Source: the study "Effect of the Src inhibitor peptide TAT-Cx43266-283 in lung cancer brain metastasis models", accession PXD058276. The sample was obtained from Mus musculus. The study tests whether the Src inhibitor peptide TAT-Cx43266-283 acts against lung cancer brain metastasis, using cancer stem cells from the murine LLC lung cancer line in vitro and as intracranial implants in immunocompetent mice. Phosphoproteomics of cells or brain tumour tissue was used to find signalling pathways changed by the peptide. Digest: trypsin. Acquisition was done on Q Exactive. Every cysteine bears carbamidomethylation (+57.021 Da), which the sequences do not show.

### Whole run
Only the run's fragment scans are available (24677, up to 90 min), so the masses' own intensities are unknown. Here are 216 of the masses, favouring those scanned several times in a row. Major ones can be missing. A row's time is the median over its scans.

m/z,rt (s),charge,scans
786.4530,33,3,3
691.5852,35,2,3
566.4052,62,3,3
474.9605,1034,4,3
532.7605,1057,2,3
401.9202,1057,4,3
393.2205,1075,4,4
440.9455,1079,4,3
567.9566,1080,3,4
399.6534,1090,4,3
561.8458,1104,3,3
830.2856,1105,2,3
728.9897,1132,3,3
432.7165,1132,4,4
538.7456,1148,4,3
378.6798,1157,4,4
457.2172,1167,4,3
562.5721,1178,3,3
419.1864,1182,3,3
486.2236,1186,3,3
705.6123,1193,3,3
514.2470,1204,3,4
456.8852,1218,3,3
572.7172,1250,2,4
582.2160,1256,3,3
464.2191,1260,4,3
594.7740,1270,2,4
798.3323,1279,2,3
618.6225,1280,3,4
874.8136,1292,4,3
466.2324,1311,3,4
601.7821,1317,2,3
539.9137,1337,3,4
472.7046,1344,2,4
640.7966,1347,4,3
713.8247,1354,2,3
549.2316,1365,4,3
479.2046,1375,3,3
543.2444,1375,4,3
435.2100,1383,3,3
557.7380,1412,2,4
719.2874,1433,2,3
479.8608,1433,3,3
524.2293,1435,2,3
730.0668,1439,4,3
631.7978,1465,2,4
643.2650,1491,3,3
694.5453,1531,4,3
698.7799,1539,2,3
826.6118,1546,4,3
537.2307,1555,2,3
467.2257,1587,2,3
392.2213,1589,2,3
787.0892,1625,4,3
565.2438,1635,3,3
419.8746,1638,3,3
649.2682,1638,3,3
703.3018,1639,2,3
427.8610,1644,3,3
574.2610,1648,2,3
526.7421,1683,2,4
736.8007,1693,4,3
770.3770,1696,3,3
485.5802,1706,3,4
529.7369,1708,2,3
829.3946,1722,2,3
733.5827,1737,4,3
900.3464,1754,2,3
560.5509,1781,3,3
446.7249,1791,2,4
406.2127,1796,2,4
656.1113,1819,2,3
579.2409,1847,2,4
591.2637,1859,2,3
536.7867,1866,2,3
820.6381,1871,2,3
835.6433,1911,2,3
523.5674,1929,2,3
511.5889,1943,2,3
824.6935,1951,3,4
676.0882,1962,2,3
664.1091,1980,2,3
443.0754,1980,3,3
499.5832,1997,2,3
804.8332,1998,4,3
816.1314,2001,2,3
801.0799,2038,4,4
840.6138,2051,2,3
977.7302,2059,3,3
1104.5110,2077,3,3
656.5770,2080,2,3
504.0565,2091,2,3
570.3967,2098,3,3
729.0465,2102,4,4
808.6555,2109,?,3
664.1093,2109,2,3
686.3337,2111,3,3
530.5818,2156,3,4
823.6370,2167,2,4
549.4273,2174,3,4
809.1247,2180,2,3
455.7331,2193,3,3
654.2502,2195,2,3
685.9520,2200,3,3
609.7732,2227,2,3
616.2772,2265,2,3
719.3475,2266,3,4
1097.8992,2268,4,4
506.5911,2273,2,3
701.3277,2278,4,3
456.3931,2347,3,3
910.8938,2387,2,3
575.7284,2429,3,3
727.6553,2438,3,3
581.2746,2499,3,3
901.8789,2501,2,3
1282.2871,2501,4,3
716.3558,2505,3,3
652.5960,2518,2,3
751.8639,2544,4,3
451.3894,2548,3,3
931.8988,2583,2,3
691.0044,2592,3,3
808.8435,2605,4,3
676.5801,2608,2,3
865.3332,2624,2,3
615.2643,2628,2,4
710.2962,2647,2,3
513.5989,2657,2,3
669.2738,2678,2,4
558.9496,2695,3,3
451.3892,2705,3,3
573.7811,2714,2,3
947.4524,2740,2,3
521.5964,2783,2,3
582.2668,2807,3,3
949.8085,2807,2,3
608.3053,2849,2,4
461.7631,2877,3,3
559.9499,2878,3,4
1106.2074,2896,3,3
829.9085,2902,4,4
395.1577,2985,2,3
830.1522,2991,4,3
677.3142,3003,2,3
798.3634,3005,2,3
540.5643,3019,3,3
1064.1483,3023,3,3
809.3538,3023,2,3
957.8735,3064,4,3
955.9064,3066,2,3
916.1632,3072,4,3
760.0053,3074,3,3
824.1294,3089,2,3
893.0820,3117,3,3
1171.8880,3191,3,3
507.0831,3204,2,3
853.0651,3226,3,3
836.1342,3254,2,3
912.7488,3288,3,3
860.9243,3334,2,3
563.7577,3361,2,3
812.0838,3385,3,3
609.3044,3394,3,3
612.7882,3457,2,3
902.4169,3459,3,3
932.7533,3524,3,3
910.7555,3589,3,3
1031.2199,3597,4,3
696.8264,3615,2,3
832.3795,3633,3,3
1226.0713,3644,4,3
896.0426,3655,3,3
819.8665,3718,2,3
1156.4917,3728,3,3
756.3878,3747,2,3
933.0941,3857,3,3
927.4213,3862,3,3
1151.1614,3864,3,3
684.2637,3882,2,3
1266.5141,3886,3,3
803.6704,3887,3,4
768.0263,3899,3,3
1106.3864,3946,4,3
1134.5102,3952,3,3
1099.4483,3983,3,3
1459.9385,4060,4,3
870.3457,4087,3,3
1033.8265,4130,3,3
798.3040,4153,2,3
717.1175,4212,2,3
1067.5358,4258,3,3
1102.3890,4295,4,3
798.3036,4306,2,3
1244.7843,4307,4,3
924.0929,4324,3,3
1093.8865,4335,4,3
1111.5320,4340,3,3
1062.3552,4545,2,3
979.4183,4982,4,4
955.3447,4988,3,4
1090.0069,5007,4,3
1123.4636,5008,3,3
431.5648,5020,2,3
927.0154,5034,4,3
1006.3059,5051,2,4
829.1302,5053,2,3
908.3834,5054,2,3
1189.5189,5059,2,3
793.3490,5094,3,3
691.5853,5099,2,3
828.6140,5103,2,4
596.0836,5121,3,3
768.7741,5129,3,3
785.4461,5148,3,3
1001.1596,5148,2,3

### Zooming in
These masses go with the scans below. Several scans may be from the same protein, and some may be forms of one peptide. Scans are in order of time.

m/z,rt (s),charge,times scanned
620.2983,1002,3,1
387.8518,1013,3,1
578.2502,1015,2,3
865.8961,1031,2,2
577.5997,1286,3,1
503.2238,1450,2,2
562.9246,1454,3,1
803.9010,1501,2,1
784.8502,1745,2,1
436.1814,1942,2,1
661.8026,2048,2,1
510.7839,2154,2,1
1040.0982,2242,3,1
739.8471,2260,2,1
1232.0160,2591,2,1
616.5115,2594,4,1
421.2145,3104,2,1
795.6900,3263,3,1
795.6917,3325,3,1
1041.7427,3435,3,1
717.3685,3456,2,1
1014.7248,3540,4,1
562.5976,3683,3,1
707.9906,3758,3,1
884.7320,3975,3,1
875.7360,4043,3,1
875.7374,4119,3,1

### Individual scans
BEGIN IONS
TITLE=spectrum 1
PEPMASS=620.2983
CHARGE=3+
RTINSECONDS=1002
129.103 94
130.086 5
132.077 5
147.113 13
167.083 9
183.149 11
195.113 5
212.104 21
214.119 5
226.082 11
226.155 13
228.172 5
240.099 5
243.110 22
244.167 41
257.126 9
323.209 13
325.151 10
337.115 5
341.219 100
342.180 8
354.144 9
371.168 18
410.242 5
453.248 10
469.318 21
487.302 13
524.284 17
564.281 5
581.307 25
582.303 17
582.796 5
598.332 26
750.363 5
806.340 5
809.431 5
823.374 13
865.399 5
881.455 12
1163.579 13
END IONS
Ranking:
1. KVNQQPNANDKNS[+79.9663]PPK (0.99)
Protein: Ubiquitin carboxyl-terminal hydrolase 14 (Usp14, Q9JMA1)
Fragment annotation:
y1: 147.113
y2: 244.167
y3: 341.219
y6: 750.363
y7: 865.399
b2: 228.172
b5: 598.332
b7: 809.431
y1-H2O: 129.103
y1-NH3: 130.086
y2-H2O: 226.155
y3-H2O: 323.209
y4-H3PO4: 410.242
y5-H3PO4: 524.284
y8-H3PO4: 881.455
y11-H3PO4: 1163.579
y11-H3PO4++: 582.303
b4-NH3: 453.248
b5-NH3: 581.307
int PP: 195.113
int PN: 212.104
int VN: 214.119
int NQ: 243.110
int QQ: 257.126
int VNQ: 342.180
int NQQ: 371.168

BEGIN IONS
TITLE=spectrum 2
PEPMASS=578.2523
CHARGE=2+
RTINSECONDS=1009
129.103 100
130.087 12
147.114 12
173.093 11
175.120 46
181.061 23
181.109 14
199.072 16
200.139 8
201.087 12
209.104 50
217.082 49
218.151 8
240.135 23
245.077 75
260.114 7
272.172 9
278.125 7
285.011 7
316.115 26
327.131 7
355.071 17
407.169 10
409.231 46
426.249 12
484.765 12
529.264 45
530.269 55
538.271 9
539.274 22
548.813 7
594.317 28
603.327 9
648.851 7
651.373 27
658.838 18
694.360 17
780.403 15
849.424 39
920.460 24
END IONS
Ranking:
1. HAS[+79.9663]EPQPGPR (0.99)
Protein: Disks large-associated protein 3 (Dlgap3, Q6PFD5)
Fragment annotation:
y1: 175.120
y2: 272.172
y4: 426.249
y7: 780.403
b2: 209.104
y8-H3PO4: 849.424
y9-H3PO4: 920.460
b3-H3PO4: 278.125
b4-H3PO4: 407.169
a2: 181.109
precursor-H3PO4++: 529.264

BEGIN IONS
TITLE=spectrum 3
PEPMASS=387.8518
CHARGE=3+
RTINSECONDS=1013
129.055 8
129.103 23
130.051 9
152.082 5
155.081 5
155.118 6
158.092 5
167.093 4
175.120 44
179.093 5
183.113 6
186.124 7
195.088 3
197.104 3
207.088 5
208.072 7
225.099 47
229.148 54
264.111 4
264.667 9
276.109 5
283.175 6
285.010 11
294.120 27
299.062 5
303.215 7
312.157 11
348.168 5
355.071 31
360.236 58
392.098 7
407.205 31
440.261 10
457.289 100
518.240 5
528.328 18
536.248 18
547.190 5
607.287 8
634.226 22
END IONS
Ranking:
1. SHS[+79.9663]LEAPGKR (0.98)
Protein: Disks large-associated protein 3 (Dlgap3, Q6PFD5)
Fragment annotation:
y1: 175.120
y2: 303.215
y3: 360.236
y4: 457.289
y4++: 229.148
y5: 528.328
y5++: 264.667
b2: 225.099
b3: 392.098
b5: 634.226
y1-NH3: 158.092
y4-NH3: 440.261
b2-H2O: 207.088
b3-H3PO4: 294.120
b4-H3PO4: 407.205
b5-H3PO4: 536.248
b6-H3PO4: 607.287
a2: 197.104
int PG: 155.081
int GK: 186.124
int PGK: 283.175
int HS[+79.9663]LE: 547.190

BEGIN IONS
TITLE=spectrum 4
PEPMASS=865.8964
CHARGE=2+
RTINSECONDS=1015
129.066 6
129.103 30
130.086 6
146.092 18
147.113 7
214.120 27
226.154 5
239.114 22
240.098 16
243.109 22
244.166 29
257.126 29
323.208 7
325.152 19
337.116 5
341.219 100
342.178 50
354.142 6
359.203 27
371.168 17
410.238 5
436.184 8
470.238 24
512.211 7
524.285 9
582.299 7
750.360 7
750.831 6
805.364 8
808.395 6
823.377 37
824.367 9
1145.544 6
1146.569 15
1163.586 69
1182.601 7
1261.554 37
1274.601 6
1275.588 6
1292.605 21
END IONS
Relative to scan 1, this peptide measures about 128.09 Da lighter. Shared peaks include that scan's y1, y2, y3 and y6. Shifted by that mass: scan 1's b5 to 470.238 (b4 here).
Ranking:
1. VNQQPNANDKNS[+79.9663]PPK (0.99)
Protein: Ubiquitin carboxyl-terminal hydrolase 14 (Usp14, Q9JMA1)
Fragment annotation:
y1: 147.113
y2: 244.166
y3: 341.219
y6: 750.360
y11: 1261.554
b2: 214.120
b3: 342.178
b4: 470.238
y1-H2O: 129.103
y1-NH3: 130.086
y2-H2O: 226.154
y3-H2O: 323.208
y4-H3PO4: 410.238
y5-H3PO4: 524.285
y11-H3PO4: 1163.586
y11-H3PO4++: 582.299
y13-NH3++: 750.831
b3-NH3: 325.152
b12-H3PO4: 1292.605
int NQ: 243.109
int QQ: 257.126
int NQQ: 371.168
int PNAND: 512.211

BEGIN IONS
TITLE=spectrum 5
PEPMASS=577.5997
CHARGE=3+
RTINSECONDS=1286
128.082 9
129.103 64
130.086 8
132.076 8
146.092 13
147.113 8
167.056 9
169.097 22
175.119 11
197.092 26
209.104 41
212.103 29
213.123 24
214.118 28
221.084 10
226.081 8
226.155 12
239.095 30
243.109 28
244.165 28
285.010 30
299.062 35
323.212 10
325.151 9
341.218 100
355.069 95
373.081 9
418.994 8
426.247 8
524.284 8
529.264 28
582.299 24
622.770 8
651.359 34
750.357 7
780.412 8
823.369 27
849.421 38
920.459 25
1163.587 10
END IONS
The same neutral mass as scan 4, in a different charge state, but 5 min later. Recurring here: scan 4's b2, y1, y2, y3 and y6.
Ranking:
1. VNQQPNANDKNS[+79.9663]PPK (0.99)
Protein: Ubiquitin carboxyl-terminal hydrolase 14 (Usp14, Q9JMA1)
Fragment annotation:
y1: 147.113
y2: 244.165
y3: 341.218
y6: 750.357
b2: 214.118
y1-H2O: 129.103
y1-NH3: 130.086
y2-H2O: 226.155
y5-H3PO4: 524.284
y11-H3PO4: 1163.587
y11-H3PO4++: 582.299
y11-NH3++: 622.770
b2-NH3: 197.092
b3-NH3: 325.151

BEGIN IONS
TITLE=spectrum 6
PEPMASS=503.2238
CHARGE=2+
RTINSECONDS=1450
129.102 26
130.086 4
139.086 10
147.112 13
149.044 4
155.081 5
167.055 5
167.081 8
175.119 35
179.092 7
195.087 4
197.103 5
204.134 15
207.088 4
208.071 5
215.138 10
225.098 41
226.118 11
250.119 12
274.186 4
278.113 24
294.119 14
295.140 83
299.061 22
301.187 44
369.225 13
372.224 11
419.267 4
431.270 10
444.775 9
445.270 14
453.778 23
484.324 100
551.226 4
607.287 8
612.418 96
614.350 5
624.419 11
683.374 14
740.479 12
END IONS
Against scan 3, this peptide measures about 156.10 Da lighter. Shared peaks include that scan's b2. Moved by the same mass: scan 3's y2 to 147.112 (y1 here), y3 to 204.134 (y2 here), y4 to 301.187 (y3 here), y5 to 372.224 (y4 here).
Ranking:
1. SHS[+79.9663]LEAPGK (0.99)
Protein: Disks large-associated protein 3 (Dlgap3, Q6PFD5)
Fragment annotation:
y1: 147.112
y2: 204.134
y3: 301.187
y4: 372.224
y6: 614.350
b2: 225.098
y1-H2O: 129.102
y1-NH3: 130.086
y7-H3PO4: 683.374
b2-H2O: 207.088
b3-H3PO4: 294.119
b6-H3PO4: 607.287
a2: 197.103
int APG: 226.118

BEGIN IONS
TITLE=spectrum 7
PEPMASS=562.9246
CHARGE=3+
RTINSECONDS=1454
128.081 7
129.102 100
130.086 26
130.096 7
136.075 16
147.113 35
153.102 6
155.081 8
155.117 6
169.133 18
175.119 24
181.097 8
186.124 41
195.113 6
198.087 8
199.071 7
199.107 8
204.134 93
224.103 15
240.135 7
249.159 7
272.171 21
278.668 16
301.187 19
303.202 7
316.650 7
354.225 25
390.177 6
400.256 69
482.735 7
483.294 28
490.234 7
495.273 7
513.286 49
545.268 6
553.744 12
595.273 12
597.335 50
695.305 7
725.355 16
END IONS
Ranking:
1. KRS[+79.9663]PTENVNT[+79.9663]PVGK (0.98)
Protein: MAP kinase-activating death domain protein (Madd, Q80U28)
Fragment annotation:
y1: 147.113
y2: 204.134
y3: 303.202
y4: 400.256
y6: 695.305
b6++: 390.177
b9++: 553.744
y1-H2O: 129.102
y1-NH3: 130.086
y2-H2O: 186.124
y5-H3PO4: 483.294
y6-H3PO4: 597.335
b3-H3PO4: 354.225
b5-H2O++: 316.650
b10-H3PO4++: 595.273
int PT-H2O: 181.097
int PT: 199.107

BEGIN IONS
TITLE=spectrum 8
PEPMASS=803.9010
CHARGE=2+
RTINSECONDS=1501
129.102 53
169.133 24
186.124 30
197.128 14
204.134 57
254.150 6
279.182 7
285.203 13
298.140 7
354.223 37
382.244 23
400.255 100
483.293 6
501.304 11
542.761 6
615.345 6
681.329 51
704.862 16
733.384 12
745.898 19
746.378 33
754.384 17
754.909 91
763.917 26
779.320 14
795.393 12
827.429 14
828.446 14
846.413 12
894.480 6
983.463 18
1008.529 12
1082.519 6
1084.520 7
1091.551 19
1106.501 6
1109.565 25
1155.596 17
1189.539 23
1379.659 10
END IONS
Relative to scan 7, the neutral mass is about 79.96 Da lighter. Recurring here: scan 7's y2 and y4. Moved by the same mass: scan 7's y6 to 615.345.
Ranking:
1. KRS[+79.9663]PTENVNTPVGK (0.99)
Protein: MAP kinase-activating death domain protein (Madd, Q80U28)
Fragment annotation:
y2: 204.134
y4: 400.255
y5: 501.304
y6: 615.345
y8: 828.446
y11: 1155.596
b2: 285.203
b9: 1106.501
y1-H2O: 129.102
y2-H2O: 186.124
y4-H2O: 382.244
y5-H2O: 483.293
b3-H3PO4: 354.223
b8-H3PO4: 894.480
b9-H3PO4: 1008.529
b10-H3PO4: 1109.565
b10-H2O: 1189.539
precursor-H3PO4++: 754.909
precursor-NH3++: 795.393
int PV-CO: 169.133
int PV: 197.128
int PVG: 254.150

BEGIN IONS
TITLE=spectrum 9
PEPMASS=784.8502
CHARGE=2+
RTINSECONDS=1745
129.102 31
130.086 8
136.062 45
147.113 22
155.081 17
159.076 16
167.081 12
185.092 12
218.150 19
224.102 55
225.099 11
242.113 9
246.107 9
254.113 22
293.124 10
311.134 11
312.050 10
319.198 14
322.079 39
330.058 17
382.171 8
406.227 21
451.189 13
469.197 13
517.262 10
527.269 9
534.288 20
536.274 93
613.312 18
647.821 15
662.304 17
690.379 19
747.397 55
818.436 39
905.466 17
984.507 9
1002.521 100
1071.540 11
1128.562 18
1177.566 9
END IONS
Ranking:
1. TGSPGS[+79.9663]PSAGGVQSTAK (0.99)
Protein: Cytoplasmic dynein 1 light intermediate chain 2 (Dync1li2, Q6PDL0)
Fragment annotation:
y1: 147.113
y2: 218.150
y3: 319.198
y4: 406.227
y5: 534.288
y7: 690.379
y8: 747.397
y9: 818.436
y10: 905.466
y11: 1002.521
y14++: 662.304
b2: 159.076
b3: 246.107
y1-H2O: 129.102
y1-NH3: 130.086
y5-NH3: 517.262
y11-H2O: 984.507
y12-H3PO4: 1071.540
y12-H3PO4++: 536.274
y13-H3PO4: 1128.562
y14-H3PO4++: 613.312
b5-H2O: 382.171
int PG: 155.081
int SP-H2O: 167.081
int SP: 185.092
int GSP-H2O: 224.102
int GSP: 242.113
int PGS[+79.9663]: 322.079

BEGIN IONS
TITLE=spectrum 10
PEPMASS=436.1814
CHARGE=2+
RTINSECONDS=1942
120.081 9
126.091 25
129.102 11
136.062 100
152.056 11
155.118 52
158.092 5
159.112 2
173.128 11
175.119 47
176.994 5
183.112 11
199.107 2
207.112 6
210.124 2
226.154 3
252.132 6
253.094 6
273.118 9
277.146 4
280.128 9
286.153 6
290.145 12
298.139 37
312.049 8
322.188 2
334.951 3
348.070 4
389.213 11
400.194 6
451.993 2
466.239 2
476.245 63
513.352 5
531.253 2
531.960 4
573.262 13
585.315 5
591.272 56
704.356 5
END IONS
Ranking:
1. S[+79.9663]LDSVDR (0.99)
Protein: Disks large-associated protein 3 (Dlgap3, Q6PFD5)
Fragment annotation:
y1: 175.119
y2: 290.145
y3: 389.213
y4: 476.245
y5: 591.272
y6: 704.356
y1-NH3: 158.092
y2-NH3: 273.118
y5-H2O: 573.262
b2-H3PO4: 183.112
b3-H3PO4: 298.139
a2: 253.094

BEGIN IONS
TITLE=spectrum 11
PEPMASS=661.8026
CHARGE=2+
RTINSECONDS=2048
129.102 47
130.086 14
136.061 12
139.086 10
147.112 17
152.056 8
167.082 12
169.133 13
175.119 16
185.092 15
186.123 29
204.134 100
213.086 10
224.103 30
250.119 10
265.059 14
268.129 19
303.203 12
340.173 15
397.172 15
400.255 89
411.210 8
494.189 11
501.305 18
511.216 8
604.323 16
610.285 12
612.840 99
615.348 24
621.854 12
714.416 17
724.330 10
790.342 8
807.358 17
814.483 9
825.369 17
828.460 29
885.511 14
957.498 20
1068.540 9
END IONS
Against scan 8, this peptide measures about 284.20 Da lighter. Shared peaks include scan 8's y2, y4, y5, y6 and y8.
Ranking:
1. S[+79.9663]PTENVNTPVGK (0.95)
Protein: MAP kinase-activating death domain protein (Madd, Q80U28)
Fragment annotation:
y1: 147.112
y2: 204.134
y3: 303.203
y4: 400.255
y5: 501.305
y6: 615.348
y7: 714.416
y8: 828.460
y9: 957.498
b2: 265.059
y1-H2O: 129.102
y1-NH3: 130.086
y2-H2O: 186.123
b2-H3PO4: 167.082
b3-H3PO4: 268.129
b4-H3PO4: 397.172
b5-H3PO4: 511.216
b6-H3PO4: 610.285
b7-H3PO4: 724.330
b8-H3PO4: 825.369

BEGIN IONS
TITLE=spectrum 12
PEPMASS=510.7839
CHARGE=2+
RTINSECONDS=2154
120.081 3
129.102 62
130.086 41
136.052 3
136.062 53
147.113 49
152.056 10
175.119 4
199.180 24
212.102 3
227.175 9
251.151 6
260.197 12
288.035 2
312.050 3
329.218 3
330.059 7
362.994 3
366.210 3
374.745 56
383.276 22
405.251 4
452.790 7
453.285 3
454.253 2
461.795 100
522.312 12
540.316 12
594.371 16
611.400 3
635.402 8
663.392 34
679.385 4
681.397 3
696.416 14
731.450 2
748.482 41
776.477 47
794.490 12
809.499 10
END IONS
Ranking:
1. LLRPNS[+79.9663]LK (0.99)
Protein: MAP kinase-activating death domain protein (Madd, Q80U28)
Fragment annotation:
y1: 147.113
y2: 260.197
b2: 227.175
b3: 383.276
b5: 594.371
y1-H2O: 129.102
y1-NH3: 130.086
y3-H3PO4: 329.218
y5-H3PO4: 540.316
y6-H3PO4: 696.416
y7-H3PO4: 809.499
y7-H3PO4++: 405.251
b6-H3PO4: 663.392
b7-H3PO4: 776.477
a2: 199.180
precursor-H3PO4++: 461.795
int PN: 212.102

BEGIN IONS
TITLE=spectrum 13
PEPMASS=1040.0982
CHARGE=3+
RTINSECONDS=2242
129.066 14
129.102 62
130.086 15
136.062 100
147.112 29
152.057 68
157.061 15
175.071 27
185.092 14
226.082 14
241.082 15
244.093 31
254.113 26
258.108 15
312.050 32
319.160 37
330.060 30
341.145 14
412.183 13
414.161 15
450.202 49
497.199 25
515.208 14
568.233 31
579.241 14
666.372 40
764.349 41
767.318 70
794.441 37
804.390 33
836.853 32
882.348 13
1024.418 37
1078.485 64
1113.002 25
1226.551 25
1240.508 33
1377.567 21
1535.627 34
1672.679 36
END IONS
Ranking:
1. SSSSTTASSS[+79.9663]PSTVVHSAHSEAADSTEMGDK (0.50)
2. SSSSTTAS[+79.9663]SSPSTVVHSAHSEAADSTEMGDK (0.10)
3. SSS[+79.9663]STTASSSPSTVVHSAHSEAADSTEMGDK (0.05)
4. SSSSTT[+79.9663]ASSSPSTVVHSAHSEAADSTEMGDK (0.05)
The doubt is over which residue is modified.
Protein: MAP kinase-activating death domain protein (Madd, Q80U28), if the peptide is right
Fragment annotation, taking the likeliest candidate:
y1: 147.112
y3: 319.160
y4: 450.202
y5: 579.241
y7: 767.318
y8: 882.348
y10: 1024.418
y12: 1240.508
y13: 1377.567
y15: 1535.627
y16: 1672.679
y16++: 836.853
y21++: 1078.485
b2: 175.071
y1-H2O: 129.102
y1-NH3: 130.086
y11-H2O++: 568.233
y22-H3PO4++: 1113.002
b2-H2O: 157.061
b3-H2O: 244.093
int PS: 185.092
int AAD: 258.108

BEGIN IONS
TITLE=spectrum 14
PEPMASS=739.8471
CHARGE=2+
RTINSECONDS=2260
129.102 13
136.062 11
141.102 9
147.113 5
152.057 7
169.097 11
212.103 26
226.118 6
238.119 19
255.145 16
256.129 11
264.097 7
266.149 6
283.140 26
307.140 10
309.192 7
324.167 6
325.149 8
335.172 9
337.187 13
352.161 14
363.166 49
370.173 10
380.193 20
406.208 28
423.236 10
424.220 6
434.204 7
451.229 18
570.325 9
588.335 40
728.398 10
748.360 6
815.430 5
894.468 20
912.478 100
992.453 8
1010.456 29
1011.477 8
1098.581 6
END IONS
Ranking:
1. GGPASVPSAS[+79.9663]PGTSVK (0.95)
Protein: Cytoplasmic dynein 1 light intermediate chain 2 (Dync1li2, Q6PDL0)
Fragment annotation:
y1: 147.113
y6: 588.335
y10: 1010.456
b3: 212.103
b4: 283.140
b5: 370.173
y1-H2O: 129.102
y6-H2O: 570.325
y8-H3PO4: 728.398
y9-H3PO4: 815.430
y10-H3PO4: 912.478
y10-H2O: 992.453
y12-H3PO4: 1098.581
b5-H2O: 352.161
b6-H2O: 451.229
a4: 255.145
int PA-CO: 141.102
int PA: 169.097
int GPA: 226.118
int PAS-H2O: 238.119
int PAS: 256.129

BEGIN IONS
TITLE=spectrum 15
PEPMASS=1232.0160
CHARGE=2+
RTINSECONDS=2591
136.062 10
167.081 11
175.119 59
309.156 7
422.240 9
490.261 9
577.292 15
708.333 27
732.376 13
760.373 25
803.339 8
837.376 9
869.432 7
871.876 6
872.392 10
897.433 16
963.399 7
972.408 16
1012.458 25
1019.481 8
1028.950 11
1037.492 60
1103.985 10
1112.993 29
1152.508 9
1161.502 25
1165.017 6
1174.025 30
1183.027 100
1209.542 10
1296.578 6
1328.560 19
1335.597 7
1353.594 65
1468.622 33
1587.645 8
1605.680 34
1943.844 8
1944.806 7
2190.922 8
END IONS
Ranking:
1. AS[+79.9663]PALGSGHHDGSGDSLEMSSLDR (0.99)
Protein: Mitochondrial import receptor subunit TOM70 (Tomm70, Q9CZW5)
Fragment annotation:
y1: 175.119
y4: 490.261
y5: 577.292
y6: 708.333
y7: 837.376
y9: 1037.492
y10: 1152.508
y11: 1209.542
y12: 1296.578
y13: 1353.594
y14: 1468.622
y15: 1605.680
y15++: 803.339
y16++: 871.876
y19++: 972.408
y20++: 1028.950
y22++: 1112.993
y9-H2O: 1019.481
y19-H2O++: 963.399
y22-H2O++: 1103.985
b4-H3PO4: 309.156
b5-H3PO4: 422.240
b9-H3PO4: 760.373
b10-H3PO4: 897.433
b11-H3PO4: 1012.458
b15-H3PO4: 1328.560
b23-H3PO4: 2190.922
precursor-H3PO4++: 1183.027

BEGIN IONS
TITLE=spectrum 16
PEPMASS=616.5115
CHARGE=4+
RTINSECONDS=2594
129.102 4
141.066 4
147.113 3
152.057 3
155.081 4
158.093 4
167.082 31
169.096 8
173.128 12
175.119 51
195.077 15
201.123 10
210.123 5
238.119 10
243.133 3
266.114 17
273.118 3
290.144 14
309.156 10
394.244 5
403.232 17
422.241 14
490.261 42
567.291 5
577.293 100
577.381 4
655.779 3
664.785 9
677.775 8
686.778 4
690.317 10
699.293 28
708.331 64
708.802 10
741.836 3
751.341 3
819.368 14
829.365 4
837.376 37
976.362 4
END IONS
Same neutral mass as scan 15, at another charge and at about the same time. Shared peaks include that scan's y1, y4, y5, y6 and y7.
Ranking:
1. AS[+79.9663]PALGSGHHDGSGDSLEMSSLDR (0.98)
Protein: Mitochondrial import receptor subunit TOM70 (Tomm70, Q9CZW5)
Fragment annotation:
y1: 175.119
y2: 290.144
y3: 403.232
y4: 490.261
y5: 577.293
y6: 708.331
y7: 837.376
y1-NH3: 158.093
y2-NH3: 273.118
y6-H2O: 690.317
y7-H2O: 819.368
b2-H3PO4: 141.066
b3-H3PO4: 238.119
b4-H3PO4: 309.156
b5-H3PO4: 422.241
b15-H3PO4++: 664.785
b18-H3PO4++: 829.365
int PA: 169.096
int SL-CO: 173.128
int SL: 201.123
int LE: 243.133

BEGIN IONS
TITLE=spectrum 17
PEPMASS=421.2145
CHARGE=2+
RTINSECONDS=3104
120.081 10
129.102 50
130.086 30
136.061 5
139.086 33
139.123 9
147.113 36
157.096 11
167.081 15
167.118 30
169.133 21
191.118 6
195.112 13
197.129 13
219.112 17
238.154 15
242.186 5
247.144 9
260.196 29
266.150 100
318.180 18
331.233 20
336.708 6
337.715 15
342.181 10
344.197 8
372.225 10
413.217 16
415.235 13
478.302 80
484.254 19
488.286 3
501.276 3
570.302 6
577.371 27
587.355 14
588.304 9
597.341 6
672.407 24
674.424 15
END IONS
Ranking:
1. S[+79.9663]PVFALK (0.99)
Protein: Targeting protein for Xklp2 (Tpx2, A2APB8)
Fragment annotation:
y1: 147.113
y2: 260.196
y3: 331.233
y4: 478.302
y5: 577.371
y6: 674.424
y6++: 337.715
y1-H2O: 129.102
y1-NH3: 130.086
y2-H2O: 242.186
b2-H3PO4: 167.081
b3-H3PO4: 266.150
b4-H3PO4: 413.217
b5-H3PO4: 484.254
b6-H3PO4: 597.341
precursor-H3PO4++: 372.225
int PV-CO: 169.133
int FA-CO: 191.118
int PV: 197.129
int FA: 219.112
int VF: 247.144
int VFA: 318.180
int PVF: 344.197
int PVFA: 415.235
imm F: 120.081

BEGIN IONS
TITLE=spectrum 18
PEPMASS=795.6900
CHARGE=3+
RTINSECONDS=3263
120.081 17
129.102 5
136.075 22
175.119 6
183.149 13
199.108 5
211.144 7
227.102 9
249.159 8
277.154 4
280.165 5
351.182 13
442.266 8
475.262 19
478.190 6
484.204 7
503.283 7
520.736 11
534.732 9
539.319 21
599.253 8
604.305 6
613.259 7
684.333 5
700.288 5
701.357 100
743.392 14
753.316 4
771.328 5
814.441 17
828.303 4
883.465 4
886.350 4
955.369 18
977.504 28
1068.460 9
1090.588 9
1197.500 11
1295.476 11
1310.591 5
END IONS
Ranking:
1. HSSATESADS[+79.9663]IEIYIPEAQTR (0.99)
Protein: Disks large-associated protein 3 (Dlgap3, Q6PFD5)
Fragment annotation:
y1: 175.119
y4: 475.262
y5: 604.305
y6: 701.357
y6++: 351.182
y7: 814.441
y8: 977.504
y9: 1090.588
b6: 613.259
b7: 700.288
b8: 771.328
b9: 886.350
b12: 1295.476
y6-NH3: 684.333
b8-H2O: 753.316
b10-H3PO4: 955.369
b10-H3PO4++: 478.190
b11-H3PO4: 1068.460
b11-H3PO4++: 534.732
b12-H3PO4: 1197.500
b12-H3PO4++: 599.253
b13-H3PO4: 1310.591
int IP-CO: 183.149
int PE-CO: 199.108
int IP: 211.144
int PE: 227.102
int IY-CO: 249.159
int IY: 277.154
imm Y: 136.075

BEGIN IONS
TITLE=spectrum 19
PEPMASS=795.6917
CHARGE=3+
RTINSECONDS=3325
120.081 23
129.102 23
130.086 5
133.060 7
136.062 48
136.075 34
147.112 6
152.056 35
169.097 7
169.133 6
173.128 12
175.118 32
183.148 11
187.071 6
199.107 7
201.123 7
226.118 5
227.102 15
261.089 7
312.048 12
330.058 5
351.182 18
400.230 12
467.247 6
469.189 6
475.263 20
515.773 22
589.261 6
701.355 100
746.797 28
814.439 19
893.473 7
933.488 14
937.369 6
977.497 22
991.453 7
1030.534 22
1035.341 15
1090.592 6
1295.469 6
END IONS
Ranking:
1. HS[+79.9663]SATESADSIEIYIPEAQTR (0.30)
2. HSSATES[+79.9663]ADSIEIYIPEAQTR (0.20)
3. HSS[+79.9663]ATESADSIEIYIPEAQTR (0.20)
4. HSSAT[+79.9663]ESADSIEIYIPEAQTR (0.10)
The doubt is over which residue is modified.
Protein: Disks large-associated protein 3 (Dlgap3, Q6PFD5)
Fragment annotation, taking the likeliest candidate:
y1: 175.118
y4: 475.263
y6: 701.355
y6++: 351.182
y7: 814.439
y8: 977.497
y9: 1090.592
b12: 1295.469
b10-H2O: 1035.341
int SI-CO: 173.128
int AD: 187.071
int PE-CO: 199.107
int SI: 201.123
int PE: 227.102
imm Y: 136.075

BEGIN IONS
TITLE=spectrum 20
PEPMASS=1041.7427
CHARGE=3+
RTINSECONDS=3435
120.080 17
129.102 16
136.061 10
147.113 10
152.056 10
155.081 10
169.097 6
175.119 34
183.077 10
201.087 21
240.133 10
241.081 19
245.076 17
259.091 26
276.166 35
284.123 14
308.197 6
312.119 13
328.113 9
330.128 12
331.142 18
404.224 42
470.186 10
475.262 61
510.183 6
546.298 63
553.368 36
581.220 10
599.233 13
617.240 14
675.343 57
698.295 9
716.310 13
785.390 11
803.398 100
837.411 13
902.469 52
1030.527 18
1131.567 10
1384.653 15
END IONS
Ranking:
1. EAEESAVCAVEDMECS[+79.9663]DTQVQEAAQTR (0.95)
Protein: Serine/threonine-protein kinase VRK1 (Vrk1, Q80X41)
Fragment annotation:
y1: 175.119
y2: 276.166
y3: 404.224
y4: 475.262
y5: 546.298
y6: 675.343
y7: 803.398
y8: 902.469
y9: 1030.527
y10: 1131.567
b2: 201.087
b3: 330.128
b6: 617.240
b7: 716.310
y7-H2O: 785.390
b2-H2O: 183.077
b3-H2O: 312.119
b6-H2O: 599.233
b7-H2O: 698.295
int EE-H2O: 241.081
int ED: 245.076
int EE: 259.091
int AVC: 331.142

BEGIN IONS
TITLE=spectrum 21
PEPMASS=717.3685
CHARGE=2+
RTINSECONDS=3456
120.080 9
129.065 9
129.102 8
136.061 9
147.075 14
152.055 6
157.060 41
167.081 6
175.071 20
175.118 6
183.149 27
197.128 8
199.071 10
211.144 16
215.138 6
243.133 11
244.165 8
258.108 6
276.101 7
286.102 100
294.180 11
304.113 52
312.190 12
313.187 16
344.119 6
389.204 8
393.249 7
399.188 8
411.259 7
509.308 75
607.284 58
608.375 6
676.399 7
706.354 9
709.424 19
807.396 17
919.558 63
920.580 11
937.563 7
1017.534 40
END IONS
Ranking:
1. SSELPLTVPVS[+79.9663]PK (0.99)
Protein: Targeting protein for Xklp2 (Tpx2, A2APB8)
Fragment annotation:
y2: 244.165
y5: 607.284
y6: 706.354
y7: 807.396
y9: 1017.534
b2: 175.071
b3: 304.113
y1-H2O: 129.102
y3-H3PO4: 313.187
y5-H3PO4: 509.308
y6-H3PO4: 608.375
y7-H3PO4: 709.424
y9-H3PO4: 919.558
b2-H2O: 157.060
b3-H2O: 286.102
b4-H2O: 399.188
a2: 147.075
int LP-CO: 183.149
int VP: 197.128
int LP: 211.144
int LT: 215.138
int EL: 243.133
int PLT-H2O: 294.180
int PLT: 312.190
int PLTV: 411.259

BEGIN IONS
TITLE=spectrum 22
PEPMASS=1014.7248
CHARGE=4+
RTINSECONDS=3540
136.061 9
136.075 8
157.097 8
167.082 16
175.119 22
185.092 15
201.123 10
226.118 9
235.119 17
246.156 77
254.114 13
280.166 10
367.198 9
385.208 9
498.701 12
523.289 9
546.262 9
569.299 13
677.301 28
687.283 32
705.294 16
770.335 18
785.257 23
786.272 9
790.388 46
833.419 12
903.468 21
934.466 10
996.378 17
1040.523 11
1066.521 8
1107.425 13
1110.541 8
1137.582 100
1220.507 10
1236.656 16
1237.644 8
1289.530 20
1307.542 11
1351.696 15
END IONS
Ranking:
1. EPS[+79.9663]GNHTPPQLSPSLSQSTYTTGGSLDVPHIIMQGDAR (0.55)
2. EPSGNHT[+79.9663]PPQLSPSLSQSTYTTGGSLDVPHIIMQGDAR (0.30)
The doubt is over which residue is modified.
Protein: Ankyrin repeat and sterile alpha motif domain-containing protein 1B (Anks1b, Q8BIZ1)
Fragment annotation, taking the likeliest candidate:
y1: 175.119
y2: 246.156
y5: 546.262
y6: 677.301
y7: 790.388
y8: 903.468
y9: 1040.523
y10: 1137.582
y10++: 569.299
y11: 1236.656
y12: 1351.696
y16++: 833.419
y18++: 934.466
y20++: 1066.521
b7-H3PO4: 705.294
b7-H2O: 785.257
b10-H2O: 1107.425
b11-H2O: 1220.507
b12-H2O: 1307.542
int SP-CO: 157.097
int SP-H2O: 167.082
int SP: 185.092
int LS: 201.123
int PQ: 226.118
int PH: 235.119
int LSPS: 385.208
int PPQLS: 523.289
imm Y: 136.075

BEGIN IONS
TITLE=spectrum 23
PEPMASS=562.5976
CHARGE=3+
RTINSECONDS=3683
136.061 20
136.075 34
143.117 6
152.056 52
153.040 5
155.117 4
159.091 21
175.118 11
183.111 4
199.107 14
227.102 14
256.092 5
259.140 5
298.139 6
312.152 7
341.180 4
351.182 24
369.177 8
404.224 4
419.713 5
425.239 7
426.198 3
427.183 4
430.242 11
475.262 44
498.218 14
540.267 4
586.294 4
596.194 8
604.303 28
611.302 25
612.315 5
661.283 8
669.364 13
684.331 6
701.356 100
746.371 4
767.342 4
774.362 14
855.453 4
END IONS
Compared with scan 18, the neutral mass is about 699.28 Da lighter. Shared peaks include that scan's y1, y4, y5, y6 and y6++. Shifted by that mass: scan 18's b12 to 596.194 (b5 here).
Ranking:
1. ADS[+79.9663]IEIYIPEAQTR (0.99)
Protein: Disks large-associated protein 3 (Dlgap3, Q6PFD5) (or a close relative)
Fragment annotation:
y1: 175.118
y3: 404.224
y4: 475.262
y5: 604.303
y6: 701.356
y6++: 351.182
b5: 596.194
y2-NH3: 259.140
y5-H2O: 586.294
y6-NH3: 684.331
b3-H3PO4: 256.092
b4-H3PO4: 369.177
b5-H3PO4: 498.218
b6-H3PO4: 611.302
b7-H3PO4: 774.362
int PE-CO: 199.107
int PE: 227.102
int PEA: 298.139
int PEAQ: 426.198
imm Y: 136.075

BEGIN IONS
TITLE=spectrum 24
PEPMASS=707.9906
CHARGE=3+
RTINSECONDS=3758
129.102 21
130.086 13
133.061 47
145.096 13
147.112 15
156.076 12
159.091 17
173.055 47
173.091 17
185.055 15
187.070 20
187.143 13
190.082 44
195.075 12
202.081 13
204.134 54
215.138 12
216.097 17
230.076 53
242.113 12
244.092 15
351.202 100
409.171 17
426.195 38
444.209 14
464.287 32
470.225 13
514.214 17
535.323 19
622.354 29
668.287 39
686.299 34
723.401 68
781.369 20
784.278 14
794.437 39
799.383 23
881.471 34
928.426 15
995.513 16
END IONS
Ranking:
1. ATLS[+79.9663]DSEIETNSATSAIFGK (0.80)
2. ATLSDS[+79.9663]EIETNSATSAIFGK (0.15)
The doubt is over which residue is modified.
Protein: MAP kinase-activating death domain protein (Madd, Q80U28)
Fragment annotation, taking the likeliest candidate:
y1: 147.112
y2: 204.134
y3: 351.202
y4: 464.287
y5: 535.323
y6: 622.354
y7: 723.401
y8: 794.437
y9: 881.471
y10: 995.513
b2: 173.091
b7: 784.278
y1-H2O: 129.102
y1-NH3: 130.086
b5-H3PO4: 470.225
b7-H3PO4: 686.299
b8-H3PO4: 799.383
b9-H3PO4: 928.426
a2: 145.096
int TL-CO: 187.143
int NS: 202.081
int TL: 215.138
int TN: 216.097

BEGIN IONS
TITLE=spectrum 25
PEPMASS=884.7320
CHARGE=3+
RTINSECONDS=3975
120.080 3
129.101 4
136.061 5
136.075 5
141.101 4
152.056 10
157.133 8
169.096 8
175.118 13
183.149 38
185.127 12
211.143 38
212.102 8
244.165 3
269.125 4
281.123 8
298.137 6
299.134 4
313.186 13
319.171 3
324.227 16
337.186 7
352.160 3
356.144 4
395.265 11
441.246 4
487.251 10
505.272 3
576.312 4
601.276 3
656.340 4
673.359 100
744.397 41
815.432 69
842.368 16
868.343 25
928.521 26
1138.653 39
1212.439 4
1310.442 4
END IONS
Ranking:
1. AIQAGCS[+79.9663]QDDDCLPLLAAPASVSGR (0.99)
Protein: Disks large-associated protein 3 (Dlgap3, Q6PFD5)
Fragment annotation:
y1: 175.118
y3: 319.171
y5: 505.272
y6: 576.312
y7: 673.359
y7++: 337.186
y8: 744.397
y9: 815.432
y10: 928.521
y12: 1138.653
b2: 185.127
b3: 313.186
b5: 441.246
b6: 601.276
y7-NH3: 656.340
a2: 157.133
int AP-CO: 141.101
int AP: 169.096
int LP-CO: 183.149
int LP: 211.143
int LPL: 324.227
int PLLA: 395.265

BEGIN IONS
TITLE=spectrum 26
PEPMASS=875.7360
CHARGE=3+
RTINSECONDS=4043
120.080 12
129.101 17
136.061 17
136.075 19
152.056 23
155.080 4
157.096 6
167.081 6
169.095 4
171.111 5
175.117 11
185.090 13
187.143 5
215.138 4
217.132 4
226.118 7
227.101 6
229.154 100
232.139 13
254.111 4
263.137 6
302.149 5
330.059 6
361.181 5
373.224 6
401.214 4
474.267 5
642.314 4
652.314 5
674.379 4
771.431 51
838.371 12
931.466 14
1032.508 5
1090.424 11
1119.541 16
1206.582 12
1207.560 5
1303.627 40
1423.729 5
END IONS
Ranking:
1. DPSMS[+79.9663]PLGAATLTPSSTCPSLIEGR (0.80)
2. DPS[+79.9663]MSPLGAATLTPSSTCPSLIEGR (0.20)
The doubt is over which residue is modified.
Protein: Kinesin-like protein KIF1A (Kif1a, P33173)
Fragment annotation, taking the likeliest candidate:
y1: 175.117
y2: 232.139
y3: 361.181
y4: 474.267
y6: 674.379
y7: 771.431
y8: 931.466
y9: 1032.508
y10: 1119.541
y11: 1206.582
y12: 1303.627
y12++: 652.314
b9-H3PO4: 838.371
b11-H2O: 1090.424
a2: 185.090
int LG: 171.111
int TL-CO: 187.143
int TL: 215.138

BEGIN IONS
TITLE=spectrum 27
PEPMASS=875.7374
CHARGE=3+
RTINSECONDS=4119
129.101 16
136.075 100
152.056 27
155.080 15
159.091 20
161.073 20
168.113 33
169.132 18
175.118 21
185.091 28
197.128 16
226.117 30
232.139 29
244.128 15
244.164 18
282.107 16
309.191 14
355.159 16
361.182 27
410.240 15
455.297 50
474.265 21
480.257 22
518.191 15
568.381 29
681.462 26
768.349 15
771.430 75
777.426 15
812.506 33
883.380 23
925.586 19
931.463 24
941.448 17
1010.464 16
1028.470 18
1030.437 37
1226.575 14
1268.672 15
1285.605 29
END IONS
Ranking:
1. DPSMSPLGAATLTPSS[+79.9663]TCPSLIEGR (0.30)
2. DPSMSPLGAATLTPS[+79.9663]STCPSLIEGR (0.30)
3. DPSMSPLGAATLT[+79.9663]PSSTCPSLIEGR (0.15)
4. DPSMSPLGAATLTPSST[+79.9663]CPSLIEGR (0.15)
The doubt is over which residue is modified.
Protein: Kinesin-like protein KIF1A (Kif1a, P33173)
Fragment annotation, taking the likeliest candidate:
y1: 175.118
y2: 232.139
y3: 361.182
y4: 474.265
y7: 771.430
y8: 931.463
b5: 518.191
b11: 1028.470
y12-H3PO4: 1285.605
b3-H2O: 282.107
b11-H2O: 1010.464
a2: 185.091
int AAT-H2O: 226.117
int AAT: 244.128
int PLGAA: 410.240

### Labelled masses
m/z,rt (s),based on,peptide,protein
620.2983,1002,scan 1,KVNQQPNANDKNS[+79.9663]PPK,Usp14
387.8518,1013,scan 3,SHS[+79.9663]LEAPGKR,Dlgap3
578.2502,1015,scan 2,HAS[+79.9663]EPQPGPR,Dlgap3
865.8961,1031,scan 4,VNQQPNANDKNS[+79.9663]PPK,Usp14
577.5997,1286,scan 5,VNQQPNANDKNS[+79.9663]PPK,Usp14
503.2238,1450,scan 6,SHS[+79.9663]LEAPGK,Dlgap3
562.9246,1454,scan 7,KRS[+79.9663]PTENVNT[+79.9663]PVGK,Madd
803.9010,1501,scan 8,KRS[+79.9663]PTENVNTPVGK,Madd
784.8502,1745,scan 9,TGSPGS[+79.9663]PSAGGVQSTAK,Dync1li2
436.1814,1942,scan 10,S[+79.9663]LDSVDR,Dlgap3
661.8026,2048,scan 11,S[+79.9663]PTENVNTPVGK,Madd
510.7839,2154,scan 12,LLRPNS[+79.9663]LK,Madd
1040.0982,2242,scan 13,SSSSTTASSS[+79.9663]PSTVVHSAHSEAADSTEMGDK (only a guess),"Madd, if the peptide is right"
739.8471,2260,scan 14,GGPASVPSAS[+79.9663]PGTSVK,Dync1li2
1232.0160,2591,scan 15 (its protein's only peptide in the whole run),AS[+79.9663]PALGSGHHDGSGDSLEMSSLDR,Tomm70 (rests on one peptide)
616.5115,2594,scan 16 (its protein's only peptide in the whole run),AS[+79.9663]PALGSGHHDGSGDSLEMSSLDR,Tomm70 (rests on one peptide)
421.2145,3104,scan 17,S[+79.9663]PVFALK,Tpx2
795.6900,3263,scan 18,HSSATESADS[+79.9663]IEIYIPEAQTR,Dlgap3
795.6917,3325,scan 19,HS[+79.9663]SATESADSIEIYIPEAQTR (site uncertain),Dlgap3
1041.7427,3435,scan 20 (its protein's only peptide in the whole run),EAEESAVCAVEDMECS[+79.9663]DTQVQEAAQTR,Vrk1 (rests on one peptide)
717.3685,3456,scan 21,SSELPLTVPVS[+79.9663]PK,Tpx2
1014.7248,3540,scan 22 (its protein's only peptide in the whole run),EPS[+79.9663]GNHTPPQLSPSLSQSTYTTGGSLDVPHIIMQGDAR (site uncertain),Anks1b (rests on one peptide)
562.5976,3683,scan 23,ADS[+79.9663]IEIYIPEAQTR,Dlgap3 (or a close relative)
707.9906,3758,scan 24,ATLS[+79.9663]DSEIETNSATSAIFGK (site uncertain),Madd
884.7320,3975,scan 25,AIQAGCS[+79.9663]QDDDCLPLLAAPASVSGR,Dlgap3
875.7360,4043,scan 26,DPSMS[+79.9663]PLGAATLTPSSTCPSLIEGR (site uncertain),Kif1a
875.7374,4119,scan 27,DPSMSPLGAATLTPSS[+79.9663]TCPSLIEGR (site uncertain),Kif1a

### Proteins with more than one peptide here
- Scans 1, 4 and 5: 2 peptides of Ubiquitin carboxyl-terminal hydrolase 14 (Usp14, Q9JMA1). These scans cover residues 381-396 of its 493 residues.
- Scans 2, 3, 6, 10, 18, 19, 23 and 25: 7 peptides of Disks large-associated protein 3 (Dlgap3, Q6PFD5). These scans cover residues 183-192, 504-528, 710-719, 930-936 and 956-976 of its 977 residues. 1 of the peptides could also come from a close relative.
- Scans 7, 8, 11, 12 and 24: 4 peptides of MAP kinase-activating death domain protein (Madd, Q80U28). These scans cover residues 807-814, 1056-1069 and 1234-1253 of its 1577 residues. Scan 13 may belong here too.
- Scans 9 and 14: 2 peptides of Cytoplasmic dynein 1 light intermediate chain 2 (Dync1li2, Q6PDL0). These scans cover residues 398-413 and 441-457 of its 492 residues.
- Scans 17 and 21: 2 peptides of Targeting protein for Xklp2 (Tpx2, A2APB8). These scans cover residues 486-492 and 727-739 of its 745 residues.